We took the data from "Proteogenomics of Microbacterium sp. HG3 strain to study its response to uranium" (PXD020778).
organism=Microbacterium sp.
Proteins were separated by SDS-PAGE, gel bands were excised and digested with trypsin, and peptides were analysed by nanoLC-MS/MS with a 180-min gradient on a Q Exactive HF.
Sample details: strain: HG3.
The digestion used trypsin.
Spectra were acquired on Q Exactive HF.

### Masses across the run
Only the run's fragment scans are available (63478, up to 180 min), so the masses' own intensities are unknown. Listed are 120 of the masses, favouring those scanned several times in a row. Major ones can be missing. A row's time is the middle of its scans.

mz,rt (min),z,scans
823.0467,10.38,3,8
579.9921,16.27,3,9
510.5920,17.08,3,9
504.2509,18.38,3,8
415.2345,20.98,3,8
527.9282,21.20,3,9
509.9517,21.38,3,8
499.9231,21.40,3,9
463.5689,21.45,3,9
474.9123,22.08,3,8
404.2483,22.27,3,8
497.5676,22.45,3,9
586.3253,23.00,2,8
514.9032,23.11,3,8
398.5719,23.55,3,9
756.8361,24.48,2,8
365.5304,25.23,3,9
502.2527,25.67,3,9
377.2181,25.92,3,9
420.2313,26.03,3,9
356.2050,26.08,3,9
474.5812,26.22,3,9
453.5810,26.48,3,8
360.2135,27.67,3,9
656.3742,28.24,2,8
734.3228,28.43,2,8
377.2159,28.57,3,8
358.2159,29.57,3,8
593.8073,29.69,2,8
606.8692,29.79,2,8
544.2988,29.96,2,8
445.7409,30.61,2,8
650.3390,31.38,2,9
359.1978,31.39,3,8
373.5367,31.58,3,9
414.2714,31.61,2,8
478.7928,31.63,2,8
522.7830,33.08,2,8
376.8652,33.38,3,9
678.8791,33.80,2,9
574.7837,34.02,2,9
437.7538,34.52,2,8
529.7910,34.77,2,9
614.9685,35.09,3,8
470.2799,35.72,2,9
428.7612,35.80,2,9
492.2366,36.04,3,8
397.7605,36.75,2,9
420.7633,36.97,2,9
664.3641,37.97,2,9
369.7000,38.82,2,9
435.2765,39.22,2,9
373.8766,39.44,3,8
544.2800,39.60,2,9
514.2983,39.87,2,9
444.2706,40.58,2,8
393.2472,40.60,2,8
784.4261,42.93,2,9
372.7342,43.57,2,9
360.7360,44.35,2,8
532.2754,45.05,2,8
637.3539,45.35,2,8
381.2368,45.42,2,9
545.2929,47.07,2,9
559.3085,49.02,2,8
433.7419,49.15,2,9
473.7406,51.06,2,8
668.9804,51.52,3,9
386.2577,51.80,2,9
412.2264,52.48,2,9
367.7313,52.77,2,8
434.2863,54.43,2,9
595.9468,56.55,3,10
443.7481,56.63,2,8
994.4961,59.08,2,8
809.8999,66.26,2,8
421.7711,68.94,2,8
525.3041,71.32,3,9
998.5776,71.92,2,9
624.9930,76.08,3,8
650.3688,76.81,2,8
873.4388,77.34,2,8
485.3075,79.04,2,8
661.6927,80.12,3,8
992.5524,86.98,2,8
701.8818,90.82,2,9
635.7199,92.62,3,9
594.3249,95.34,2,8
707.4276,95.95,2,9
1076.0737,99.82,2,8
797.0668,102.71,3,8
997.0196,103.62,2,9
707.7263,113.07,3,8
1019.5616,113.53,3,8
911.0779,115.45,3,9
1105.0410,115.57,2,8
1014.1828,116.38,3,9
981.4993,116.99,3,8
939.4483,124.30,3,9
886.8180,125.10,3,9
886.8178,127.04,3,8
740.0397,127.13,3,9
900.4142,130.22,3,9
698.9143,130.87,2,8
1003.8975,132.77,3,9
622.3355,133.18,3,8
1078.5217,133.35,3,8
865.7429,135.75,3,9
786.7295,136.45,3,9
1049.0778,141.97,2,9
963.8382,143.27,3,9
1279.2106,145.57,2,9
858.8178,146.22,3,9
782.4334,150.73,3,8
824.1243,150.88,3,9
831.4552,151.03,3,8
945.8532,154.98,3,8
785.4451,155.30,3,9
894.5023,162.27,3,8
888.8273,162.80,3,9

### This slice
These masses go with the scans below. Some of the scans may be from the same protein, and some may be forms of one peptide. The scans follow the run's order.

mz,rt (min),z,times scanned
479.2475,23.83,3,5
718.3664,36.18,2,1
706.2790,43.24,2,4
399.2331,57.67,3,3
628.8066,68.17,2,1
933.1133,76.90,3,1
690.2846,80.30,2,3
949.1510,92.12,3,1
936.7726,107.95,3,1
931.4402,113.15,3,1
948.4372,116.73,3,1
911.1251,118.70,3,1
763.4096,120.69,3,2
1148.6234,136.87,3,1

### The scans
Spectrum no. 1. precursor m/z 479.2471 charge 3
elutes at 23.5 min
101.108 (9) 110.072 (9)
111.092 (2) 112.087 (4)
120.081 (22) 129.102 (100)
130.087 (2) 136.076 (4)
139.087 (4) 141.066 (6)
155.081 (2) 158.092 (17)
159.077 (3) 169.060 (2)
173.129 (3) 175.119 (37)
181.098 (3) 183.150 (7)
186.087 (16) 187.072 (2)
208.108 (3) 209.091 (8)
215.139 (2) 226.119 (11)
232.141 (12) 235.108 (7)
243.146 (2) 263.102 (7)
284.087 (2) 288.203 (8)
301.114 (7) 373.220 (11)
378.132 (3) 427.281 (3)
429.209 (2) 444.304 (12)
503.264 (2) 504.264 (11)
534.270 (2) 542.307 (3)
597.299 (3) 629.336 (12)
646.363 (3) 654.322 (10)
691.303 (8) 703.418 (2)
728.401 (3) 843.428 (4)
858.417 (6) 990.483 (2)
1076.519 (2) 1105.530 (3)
Interpretation: KNADFDVSDRIR, 0.99
Assigned peaks:
  175.119 y1
  288.203 y2
  444.304 y3
  646.363 y5
  373.220 y6^2
  504.264 y8^2
  597.299 y10^2
  654.322 y11^2
  243.146 b2
  429.209 b4
  691.303 b6
  158.092 y1-NH3
  427.281 y3-NH3
  542.307 y4-NH3
  629.336 y5-NH3
  728.401 y6-NH3
  843.428 y7-NH3
  1105.530 y9-NH3
  226.119 b2-NH3
  101.108 a1
  159.077 internal AD-CO
  186.087 internal NA
  187.072 internal AD
  235.108 internal DF-CO
  263.102 internal DF
  301.114 internal NAD
  378.132 internal DFD
  112.087 imm(R-NH3)
  120.081 imm(F)

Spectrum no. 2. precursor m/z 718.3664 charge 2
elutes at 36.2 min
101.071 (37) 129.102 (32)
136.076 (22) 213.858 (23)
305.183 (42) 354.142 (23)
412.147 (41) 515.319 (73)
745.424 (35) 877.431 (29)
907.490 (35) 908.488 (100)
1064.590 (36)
Interpretation: KNADFDVSDRIR, 0.60
Assigned peaks:
  745.424 y6

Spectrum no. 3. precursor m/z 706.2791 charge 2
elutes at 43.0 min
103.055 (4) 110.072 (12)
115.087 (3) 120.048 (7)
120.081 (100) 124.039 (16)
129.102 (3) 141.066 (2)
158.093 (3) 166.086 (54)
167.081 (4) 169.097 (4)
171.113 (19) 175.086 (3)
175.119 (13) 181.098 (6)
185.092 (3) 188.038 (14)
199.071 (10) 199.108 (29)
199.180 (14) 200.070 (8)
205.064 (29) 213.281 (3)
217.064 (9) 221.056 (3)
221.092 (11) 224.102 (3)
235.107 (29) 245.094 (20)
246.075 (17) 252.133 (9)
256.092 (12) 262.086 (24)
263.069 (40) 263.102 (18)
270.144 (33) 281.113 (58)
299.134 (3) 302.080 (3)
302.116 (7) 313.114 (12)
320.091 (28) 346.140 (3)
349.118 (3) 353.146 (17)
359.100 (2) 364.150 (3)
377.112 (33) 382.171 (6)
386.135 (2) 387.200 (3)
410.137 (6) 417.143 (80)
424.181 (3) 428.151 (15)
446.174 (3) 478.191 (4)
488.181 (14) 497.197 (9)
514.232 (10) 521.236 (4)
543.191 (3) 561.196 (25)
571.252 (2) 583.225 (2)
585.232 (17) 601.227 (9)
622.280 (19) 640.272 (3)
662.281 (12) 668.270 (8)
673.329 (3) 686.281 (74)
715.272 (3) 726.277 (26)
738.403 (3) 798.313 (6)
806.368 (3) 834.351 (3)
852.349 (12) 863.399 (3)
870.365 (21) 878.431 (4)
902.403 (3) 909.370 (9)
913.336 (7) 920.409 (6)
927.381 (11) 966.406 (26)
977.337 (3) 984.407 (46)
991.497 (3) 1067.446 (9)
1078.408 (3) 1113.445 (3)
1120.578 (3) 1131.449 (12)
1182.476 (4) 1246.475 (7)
Interpretation: TPAPM[Oxidation]GDPSGGM[Oxidation]DF, 0.98
Assigned peaks:
  166.086 y1
  281.113 y2
  428.151 y3
  726.277 y7
  199.108 b2
  270.144 b3
  514.232 b5
  571.252 b6
  686.281 b7
  870.365 b9
  927.381 b10
  984.407 b11
  1131.449 b12
  1246.475 b13
  263.102 y2-H2O
  364.150 y3-CH4SO
  410.137 y3-H2O
  478.191 y5-CH4SO
  662.281 y7-CH4SO
  1078.408 y11-CH4SO
  181.098 b2-H2O
  252.133 b3-H2O
  622.280 b7-CH4SO
  668.270 b7-H2O
  806.368 b9-CH4SO
  852.349 b9-H2O
  909.370 b10-H2O
  920.409 b11-CH4SO
  966.406 b11-H2O
  1067.446 b12-CH4SO
  1182.476 b13-CH4SO
  171.113 a2
  167.081 internal PS-H2O
  169.097 internal PA
  185.092 internal PS
  205.064 internal M[Oxidation]G
  245.094 internal PM[Oxidation]
  262.086 internal GGM[Oxidation]
  263.069 internal M[Oxidation]D
  299.134 internal PSGG
  302.116 internal PM[Oxidation]G
  320.091 internal M[Oxidation]GD
  349.118 internal SGGM[Oxidation]
  377.112 internal GGM[Oxidation]D
  417.143 internal PM[Oxidation]GD
  561.196 internal PSGGM[Oxidation]D
  585.232 internal PAPM[Oxidation]GD
  601.227 internal PM[Oxidation]GDPS
  120.081 imm(F)

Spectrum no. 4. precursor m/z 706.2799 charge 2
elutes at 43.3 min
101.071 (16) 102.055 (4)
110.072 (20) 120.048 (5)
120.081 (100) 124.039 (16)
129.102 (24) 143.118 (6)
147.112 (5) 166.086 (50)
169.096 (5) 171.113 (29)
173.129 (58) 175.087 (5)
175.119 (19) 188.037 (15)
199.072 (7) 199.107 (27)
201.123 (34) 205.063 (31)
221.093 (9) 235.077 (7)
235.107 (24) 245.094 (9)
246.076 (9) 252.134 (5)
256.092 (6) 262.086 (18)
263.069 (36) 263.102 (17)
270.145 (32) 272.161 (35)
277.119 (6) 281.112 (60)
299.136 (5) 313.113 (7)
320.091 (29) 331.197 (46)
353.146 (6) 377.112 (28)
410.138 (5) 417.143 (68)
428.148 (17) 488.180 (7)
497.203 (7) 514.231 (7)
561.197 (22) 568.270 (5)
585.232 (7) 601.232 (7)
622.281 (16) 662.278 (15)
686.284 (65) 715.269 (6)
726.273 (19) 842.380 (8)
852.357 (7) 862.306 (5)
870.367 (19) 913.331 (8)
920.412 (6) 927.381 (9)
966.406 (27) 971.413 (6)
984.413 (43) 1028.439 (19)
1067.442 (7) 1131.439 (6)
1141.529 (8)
Same precursor as scan 3 and at about the same time. The peaks in common include scan 3's b9, b10, b11, b12, y1, y2, y3 and y7.
Interpretation: TPAPM[Oxidation]GDPSGGM[Oxidation]DF, 0.99
Assigned peaks:
  166.086 y1
  281.112 y2
  428.148 y3
  726.273 y7
  199.107 b2
  270.145 b3
  514.231 b5
  686.284 b7
  870.367 b9
  927.381 b10
  984.413 b11
  1131.439 b12
  263.102 y2-H2O
  410.138 y3-H2O
  662.278 y7-CH4SO
  252.134 b3-H2O
  622.281 b7-CH4SO
  852.357 b9-H2O
  920.412 b11-CH4SO
  966.406 b11-H2O
  1067.442 b12-CH4SO
  171.113 a2
  169.096 internal PA
  205.063 internal M[Oxidation]G
  235.077 internal M[Oxidation]D-CO
  245.094 internal PM[Oxidation]
  262.086 internal GGM[Oxidation]
  263.069 internal M[Oxidation]D
  299.136 internal PSGG
  320.091 internal M[Oxidation]GD
  377.112 internal GGM[Oxidation]D
  417.143 internal PM[Oxidation]GD
  561.197 internal PSGGM[Oxidation]D
  585.232 internal PAPM[Oxidation]GD
  120.081 imm(F)
Apparently also in the isolation window: TVAVLGAM[Oxidation]SELGESAGEAHDR (3+, m/z 706.01): y1 175.119, b2 201.123, b3 272.161, y9 971.413, y10 1028.439, y11 1141.529

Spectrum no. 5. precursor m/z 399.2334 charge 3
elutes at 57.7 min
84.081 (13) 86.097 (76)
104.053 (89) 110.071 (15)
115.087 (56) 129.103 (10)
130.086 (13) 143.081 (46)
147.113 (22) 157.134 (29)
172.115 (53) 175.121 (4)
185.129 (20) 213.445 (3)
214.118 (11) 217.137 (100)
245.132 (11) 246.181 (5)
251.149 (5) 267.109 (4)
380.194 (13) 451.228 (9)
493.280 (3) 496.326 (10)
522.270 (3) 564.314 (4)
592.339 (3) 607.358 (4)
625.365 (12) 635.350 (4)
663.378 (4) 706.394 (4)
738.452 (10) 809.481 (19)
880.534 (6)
Interpretation: MLAAALEHIVK, 0.99
Source protein: RNA-binding protein (NMQ05_09680, A0ACD4B1L2, Microbacterium maritypicum)
Assigned peaks:
  147.113 y1
  246.181 y2
  496.326 y4
  625.365 y5
  738.452 y6
  809.481 y7
  880.534 y8
  245.132 b2
  129.103 y1-H2O
  130.086 y1-NH3
  607.358 y5-H2O
  217.137 a2
  115.087 internal AA-CO
  143.081 internal AA
  157.134 internal LA-CO
  185.129 internal LA
  214.118 internal AAA
  251.149 internal HI
  267.109 internal EH
  380.194 internal LEH
  451.228 internal ALEH
  493.280 internal LEHI
  84.081 imm(K-NH3)
  86.097 imm(L/I)
  104.053 imm(M)
  110.071 imm(H)

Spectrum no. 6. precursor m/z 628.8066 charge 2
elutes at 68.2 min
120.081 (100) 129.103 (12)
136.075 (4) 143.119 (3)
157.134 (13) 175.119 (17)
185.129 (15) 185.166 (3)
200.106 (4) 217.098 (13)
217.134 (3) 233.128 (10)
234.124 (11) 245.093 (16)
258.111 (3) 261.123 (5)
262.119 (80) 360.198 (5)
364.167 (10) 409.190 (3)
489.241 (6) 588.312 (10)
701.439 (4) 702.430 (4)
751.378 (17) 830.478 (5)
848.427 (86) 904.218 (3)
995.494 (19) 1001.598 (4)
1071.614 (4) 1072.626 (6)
Interpretation: FNFPYVEQGR, 0.99
Source protein: Dienelactone hydrolase (F6W70_05565, A0AAD3ZZB7, Microbacterium maritypicum)
Assigned peaks:
  175.119 y1
  360.198 y3
  489.241 y4
  588.312 y5
  751.378 y6
  848.427 y7
  995.494 y8
  262.119 b2
  409.190 b3
  245.093 b2-NH3
  234.124 a2
  233.128 internal PY-CO
  258.111 internal EQ
  261.123 internal PY
  120.081 imm(F)
  136.075 imm(Y)

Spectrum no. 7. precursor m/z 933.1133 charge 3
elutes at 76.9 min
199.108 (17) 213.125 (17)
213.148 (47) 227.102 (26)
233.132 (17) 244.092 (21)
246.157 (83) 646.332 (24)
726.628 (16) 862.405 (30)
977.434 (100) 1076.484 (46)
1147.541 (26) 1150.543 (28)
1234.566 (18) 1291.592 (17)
Interpretation: SAVPESPSPGLGAPTTGGSAVDTDWVDAR, 0.90
Assigned peaks:
  246.157 y2
  646.332 y5
  862.405 y7
  977.434 y8
  1147.541 y10
  1234.566 y11
  1291.592 y12
  199.108 internal PT
  227.102 internal PE

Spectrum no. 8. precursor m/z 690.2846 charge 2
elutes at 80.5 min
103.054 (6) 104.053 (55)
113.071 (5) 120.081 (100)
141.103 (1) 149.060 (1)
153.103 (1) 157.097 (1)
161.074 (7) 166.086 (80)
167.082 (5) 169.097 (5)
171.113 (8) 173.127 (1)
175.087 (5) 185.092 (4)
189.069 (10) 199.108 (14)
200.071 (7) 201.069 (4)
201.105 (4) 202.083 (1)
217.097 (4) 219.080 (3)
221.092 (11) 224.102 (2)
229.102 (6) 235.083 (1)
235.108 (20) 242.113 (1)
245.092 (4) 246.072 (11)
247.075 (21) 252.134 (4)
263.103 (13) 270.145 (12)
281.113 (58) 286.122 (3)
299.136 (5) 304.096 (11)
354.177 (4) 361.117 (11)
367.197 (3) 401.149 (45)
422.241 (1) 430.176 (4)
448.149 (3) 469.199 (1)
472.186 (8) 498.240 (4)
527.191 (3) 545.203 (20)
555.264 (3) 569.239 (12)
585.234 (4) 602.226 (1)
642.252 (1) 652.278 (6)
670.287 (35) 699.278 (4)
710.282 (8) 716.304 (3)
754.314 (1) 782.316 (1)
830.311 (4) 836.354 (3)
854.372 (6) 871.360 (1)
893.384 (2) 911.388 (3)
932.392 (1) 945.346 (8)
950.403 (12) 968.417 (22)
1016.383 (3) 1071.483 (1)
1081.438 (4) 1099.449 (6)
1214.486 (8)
Compared with scan 3, this peptide measures about 31.99 Da lighter. Shared peaks include scan 3's b2, b3, y1 and y2. Shifted by that mass: scan 3's b12 to 1099.449, b13 to 1214.486.
Interpretation: TPAPMGDPSGGMDF, 0.99
Assigned peaks:
  166.086 y1
  281.113 y2
  710.282 y7
  199.108 b2
  270.145 b3
  367.197 b4
  498.240 b5
  555.264 b6
  670.287 b7
  854.372 b9
  911.388 b10
  968.417 b11
  1099.449 b12
  1214.486 b13
  263.103 y2-H2O
  252.134 b3-H2O
  652.278 b7-H2O
  836.354 b9-H2O
  893.384 b10-H2O
  950.403 b11-H2O
  1081.438 b12-H2O
  171.113 a2
  141.103 internal PA-CO
  157.097 internal PS-CO
  161.074 internal MG-CO
  167.082 internal PS-H2O
  169.097 internal PA
  185.092 internal PS
  189.069 internal MG
  201.105 internal PM-CO
  202.083 internal SGG
  219.080 internal MD-CO
  224.102 internal PSG-H2O
  229.102 internal PM
  242.113 internal PSG
  247.075 internal MD
  286.122 internal PMG
  299.136 internal PSGG
  304.096 internal MGD
  361.117 internal GGMD
  401.149 internal PMGD
  430.176 internal PSGGM
  545.203 internal PSGGMD
  569.239 internal PAPMGD
  585.234 internal PMGDPS
  104.053 imm(M)
  120.081 imm(F)

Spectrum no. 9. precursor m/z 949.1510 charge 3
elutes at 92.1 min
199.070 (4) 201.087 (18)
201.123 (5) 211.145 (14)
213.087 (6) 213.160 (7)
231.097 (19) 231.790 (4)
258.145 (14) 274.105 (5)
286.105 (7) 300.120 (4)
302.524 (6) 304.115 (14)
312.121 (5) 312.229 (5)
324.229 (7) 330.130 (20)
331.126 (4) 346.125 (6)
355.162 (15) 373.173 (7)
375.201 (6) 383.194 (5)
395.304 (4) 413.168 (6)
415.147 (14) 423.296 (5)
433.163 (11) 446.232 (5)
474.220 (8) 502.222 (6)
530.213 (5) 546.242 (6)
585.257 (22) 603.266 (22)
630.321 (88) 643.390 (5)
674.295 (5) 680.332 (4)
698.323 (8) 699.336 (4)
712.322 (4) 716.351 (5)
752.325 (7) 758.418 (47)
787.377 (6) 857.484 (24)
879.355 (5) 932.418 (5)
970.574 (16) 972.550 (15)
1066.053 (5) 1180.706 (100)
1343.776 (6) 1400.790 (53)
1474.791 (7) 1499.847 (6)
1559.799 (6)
Interpretation: GLSDTEIAEEAETVGYPLLVKPSAGGGGK, 0.99
Assigned peaks:
  375.201 y5
  446.232 y6
  630.321 y8
  758.418 y9
  857.484 y10
  970.574 y11
  1180.706 y13
  1343.776 y14
  1400.790 y15
  1499.847 y16
  258.145 b3
  373.173 b4
  474.220 b5
  603.266 b6
  716.351 b7
  787.377 b8
  355.162 b4-H2O
  585.257 b6-H2O
  698.323 b7-H2O
  201.087 internal AE
  201.123 internal LS
  211.145 internal PL
  213.087 internal TE-H2O
  213.160 internal LV
  231.097 internal TE
  286.105 internal SDT-H2O
  304.115 internal SDT
  312.121 internal AEE-H2O
  324.229 internal PLL
  330.130 internal AEE
  346.125 internal DTE
  423.296 internal PLLV

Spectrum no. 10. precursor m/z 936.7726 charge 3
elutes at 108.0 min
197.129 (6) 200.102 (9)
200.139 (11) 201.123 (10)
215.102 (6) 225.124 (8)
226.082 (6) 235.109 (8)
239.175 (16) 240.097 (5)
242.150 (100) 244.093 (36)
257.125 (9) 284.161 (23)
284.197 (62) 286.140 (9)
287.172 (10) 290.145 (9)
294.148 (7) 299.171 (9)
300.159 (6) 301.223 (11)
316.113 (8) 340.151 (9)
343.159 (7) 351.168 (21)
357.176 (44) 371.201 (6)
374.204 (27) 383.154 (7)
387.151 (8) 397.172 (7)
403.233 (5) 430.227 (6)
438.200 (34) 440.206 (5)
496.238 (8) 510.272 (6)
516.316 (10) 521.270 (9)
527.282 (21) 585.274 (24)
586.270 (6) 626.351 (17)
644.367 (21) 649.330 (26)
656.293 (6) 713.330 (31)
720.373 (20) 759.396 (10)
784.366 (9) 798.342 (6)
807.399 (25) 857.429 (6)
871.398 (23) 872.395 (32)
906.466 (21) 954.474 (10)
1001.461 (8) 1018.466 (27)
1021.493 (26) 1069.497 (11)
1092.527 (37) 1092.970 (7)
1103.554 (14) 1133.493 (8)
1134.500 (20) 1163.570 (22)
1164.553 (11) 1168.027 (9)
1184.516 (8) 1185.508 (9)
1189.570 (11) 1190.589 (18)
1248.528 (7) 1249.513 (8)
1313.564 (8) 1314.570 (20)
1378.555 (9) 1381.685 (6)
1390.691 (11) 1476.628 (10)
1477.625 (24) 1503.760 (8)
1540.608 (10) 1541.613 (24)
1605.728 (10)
Interpretation: GLLQDVADEAKKYEDDFSAGAFSGM[Oxidation]K, 0.99
Assigned peaks:
  294.148 y2
  351.168 y3
  438.200 y4
  585.274 y5
  713.330 y7
  784.366 y8
  871.398 y9
  1018.466 y10
  1133.493 y11
  1248.528 y12
  284.197 b3
  527.282 b5
  626.351 b6
  287.172 y3-CH4SO
  374.204 y4-CH4SO
  521.270 y5-CH4SO
  649.330 y7-CH4SO
  720.373 y8-CH4SO
  807.399 y9-CH4SO
  954.474 y10-CH4SO
  1069.497 y11-CH4SO
  1184.516 y12-CH4SO
  1313.564 y13-CH4SO
  1476.628 y14-CH4SO
  200.102 internal AGA
  286.140 internal DVA
  316.113 internal ADE
  343.159 internal QDV
  357.176 internal LQD
  387.151 internal ADEA

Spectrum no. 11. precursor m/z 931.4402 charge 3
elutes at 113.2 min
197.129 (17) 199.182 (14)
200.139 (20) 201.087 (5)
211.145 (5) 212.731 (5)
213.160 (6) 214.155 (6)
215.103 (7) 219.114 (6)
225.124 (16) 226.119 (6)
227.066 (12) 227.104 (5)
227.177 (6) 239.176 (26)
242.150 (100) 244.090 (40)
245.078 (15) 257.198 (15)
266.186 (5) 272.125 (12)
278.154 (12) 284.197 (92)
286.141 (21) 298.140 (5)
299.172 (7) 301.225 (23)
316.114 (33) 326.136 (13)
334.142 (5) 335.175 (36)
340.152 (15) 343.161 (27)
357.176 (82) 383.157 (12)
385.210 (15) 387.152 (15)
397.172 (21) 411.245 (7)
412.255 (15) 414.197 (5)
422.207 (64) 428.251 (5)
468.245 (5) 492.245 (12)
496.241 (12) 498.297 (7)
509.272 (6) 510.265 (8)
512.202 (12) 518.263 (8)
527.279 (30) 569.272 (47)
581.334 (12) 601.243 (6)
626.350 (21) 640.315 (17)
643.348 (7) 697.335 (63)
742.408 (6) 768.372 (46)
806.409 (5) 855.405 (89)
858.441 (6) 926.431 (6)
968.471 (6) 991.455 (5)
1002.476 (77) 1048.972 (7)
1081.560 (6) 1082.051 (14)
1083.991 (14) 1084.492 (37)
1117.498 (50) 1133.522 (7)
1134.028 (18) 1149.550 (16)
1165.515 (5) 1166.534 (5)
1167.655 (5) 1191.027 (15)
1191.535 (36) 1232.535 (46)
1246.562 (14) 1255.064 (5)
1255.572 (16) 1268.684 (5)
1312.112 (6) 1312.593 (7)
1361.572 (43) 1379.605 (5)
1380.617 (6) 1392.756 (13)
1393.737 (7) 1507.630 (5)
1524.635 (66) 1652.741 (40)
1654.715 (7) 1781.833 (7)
Compared with scan 10, this peptide measures about 16.00 Da lighter. The peaks in common include scan 10's b3, b5 and b6. Shifted by that mass: that scan's y2 to 278.154, y3 to 335.175, y4 to 422.207, y5 to 569.272, y7 to 697.335.
Interpretation: GLLQDVADEAKKYEDDFSAGAFSGMK, 0.99
Assigned peaks:
  278.154 y2
  335.175 y3
  422.207 y4
  569.272 y5
  640.315 y6
  697.335 y7
  768.372 y8
  855.405 y9
  1002.476 y10
  1117.498 y11
  1232.535 y12
  1361.572 y13
  1524.635 y14
  1652.741 y15
  926.431 y17^2
  1083.991 y20^2
  1133.522 y21^2
  1191.027 y22^2
  1255.064 y23^2
  284.197 b3
  412.255 b4
  527.279 b5
  626.350 b6
  1268.684 b12
  1246.562 y23-NH3^2
  266.186 b3-H2O
  509.272 b5-H2O
  199.182 internal LL-CO
  200.139 internal AK
  201.087 internal EA
  214.155 internal LQ-CO
  215.103 internal DV
  219.114 internal AF
  227.066 internal DE-H2O
  227.177 internal LL
  242.150 internal LQ
  245.078 internal DE
  257.198 internal KK
  286.141 internal DVA
  316.114 internal ADE
  343.161 internal QDV
  357.176 internal LQD
  387.152 internal ADEA
  414.197 internal QDVA
  1134.028 y21^2+i
  1191.535 y22^2+i

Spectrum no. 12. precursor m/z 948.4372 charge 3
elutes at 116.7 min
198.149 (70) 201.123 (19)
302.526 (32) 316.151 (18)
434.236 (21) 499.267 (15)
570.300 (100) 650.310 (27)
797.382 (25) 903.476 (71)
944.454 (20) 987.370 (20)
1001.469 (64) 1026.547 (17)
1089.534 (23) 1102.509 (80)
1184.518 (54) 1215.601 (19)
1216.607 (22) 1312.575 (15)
Interpretation: RGDGIAPESADDWADALTGFFSESATR picked at isotope +1, 0.90
Assigned peaks:
  434.236 y4
  650.310 y6
  797.382 y7
  944.454 y8
  1001.469 y9
  1102.509 y10
  1215.601 y11
  499.267 b5
  570.300 b6
  1184.518 b12
  1216.607 y11+i

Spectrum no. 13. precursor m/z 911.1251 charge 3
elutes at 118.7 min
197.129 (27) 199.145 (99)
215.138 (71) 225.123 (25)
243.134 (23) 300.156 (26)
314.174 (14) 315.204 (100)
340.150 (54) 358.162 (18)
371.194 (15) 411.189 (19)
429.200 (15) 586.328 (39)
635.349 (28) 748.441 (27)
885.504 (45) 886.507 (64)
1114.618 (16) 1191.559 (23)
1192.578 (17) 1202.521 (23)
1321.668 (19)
Interpretation: ELDALFDELDLHGDATIDLPYVTR, 0.60
Source protein: Class I SAM-dependent methyltransferase (NMQ05_12040, A0ACD4B2N2, Microbacterium maritypicum), if the peptide is right
Assigned peaks:
  635.349 y5
  748.441 y6
  243.134 b2
  358.162 b3
  429.200 b4
  225.123 b2-H2O
  340.150 b3-H2O
  411.189 b4-H2O
  215.138 a2
  300.156 internal LDA

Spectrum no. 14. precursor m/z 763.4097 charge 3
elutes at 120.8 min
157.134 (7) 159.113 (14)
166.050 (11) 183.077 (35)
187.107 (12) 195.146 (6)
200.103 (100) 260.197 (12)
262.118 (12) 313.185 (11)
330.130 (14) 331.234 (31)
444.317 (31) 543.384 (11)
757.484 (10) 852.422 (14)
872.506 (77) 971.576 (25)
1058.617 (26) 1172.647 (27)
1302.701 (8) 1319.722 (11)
Interpretation: AQLGEGNLSVFNSVDDVVLALK, 0.99
Assigned peaks:
  260.197 y2
  331.234 y3
  444.317 y4
  543.384 y5
  757.484 y7
  872.506 y8
  971.576 y9
  1058.617 y10
  1172.647 y11
  1319.722 y12
  200.103 b2
  313.185 b3
  1302.701 y12-NH3
  183.077 b2-NH3
  852.422 b9-H2O
  159.113 internal SV-CO
  187.107 internal SV
  262.118 internal FN
  330.130 internal VDD

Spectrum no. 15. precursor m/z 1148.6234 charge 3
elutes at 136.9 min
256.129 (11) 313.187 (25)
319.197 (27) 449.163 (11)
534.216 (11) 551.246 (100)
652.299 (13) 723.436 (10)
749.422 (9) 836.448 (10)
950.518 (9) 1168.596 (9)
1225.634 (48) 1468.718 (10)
Interpretation: AQIPSILANGGGSVVNIASILGSVGFANSPAYVTAK, 0.60
Assigned peaks:
  319.197 y3
  749.422 y7
  836.448 y8
  1168.596 y11
  1225.634 y12
  1468.718 y15
  313.187 b3
  723.436 b7
  256.129 internal SPA

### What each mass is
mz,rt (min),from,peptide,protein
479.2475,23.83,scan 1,KNADFDVSDRIR,-
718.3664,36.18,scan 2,KNADFDVSDRIR (uncertain),-
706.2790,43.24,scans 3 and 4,TPAPM[Oxidation]GDPSGGM[Oxidation]DF,-
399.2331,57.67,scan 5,MLAAALEHIVK,RNA-binding protein (A0ACD4B1L2)
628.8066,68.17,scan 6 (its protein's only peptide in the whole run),FNFPYVEQGR,Dienelactone hydrolase (A0AAD3ZZB7) (rests on one peptide)
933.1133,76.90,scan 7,SAVPESPSPGLGAPTTGGSAVDTDWVDAR,-
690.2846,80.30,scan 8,TPAPMGDPSGGMDF,-
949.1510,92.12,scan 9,GLSDTEIAEEAETVGYPLLVKPSAGGGGK,-
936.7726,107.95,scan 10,GLLQDVADEAKKYEDDFSAGAFSGM[Oxidation]K,-
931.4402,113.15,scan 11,GLLQDVADEAKKYEDDFSAGAFSGMK,-
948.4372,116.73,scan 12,RGDGIAPESADDWADALTGFFSESATR picked at isotope +1,-
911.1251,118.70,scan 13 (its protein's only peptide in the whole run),ELDALFDELDLHGDATIDLPYVTR (uncertain),"Class I SAM-dependent methyltransferase (A0ACD4B2N2), if the peptide is right (rests on one peptide)"
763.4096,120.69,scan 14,AQLGEGNLSVFNSVDDVVLALK,-
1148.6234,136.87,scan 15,AQIPSILANGGGSVVNIASILGSVGFANSPAYVTAK (uncertain),-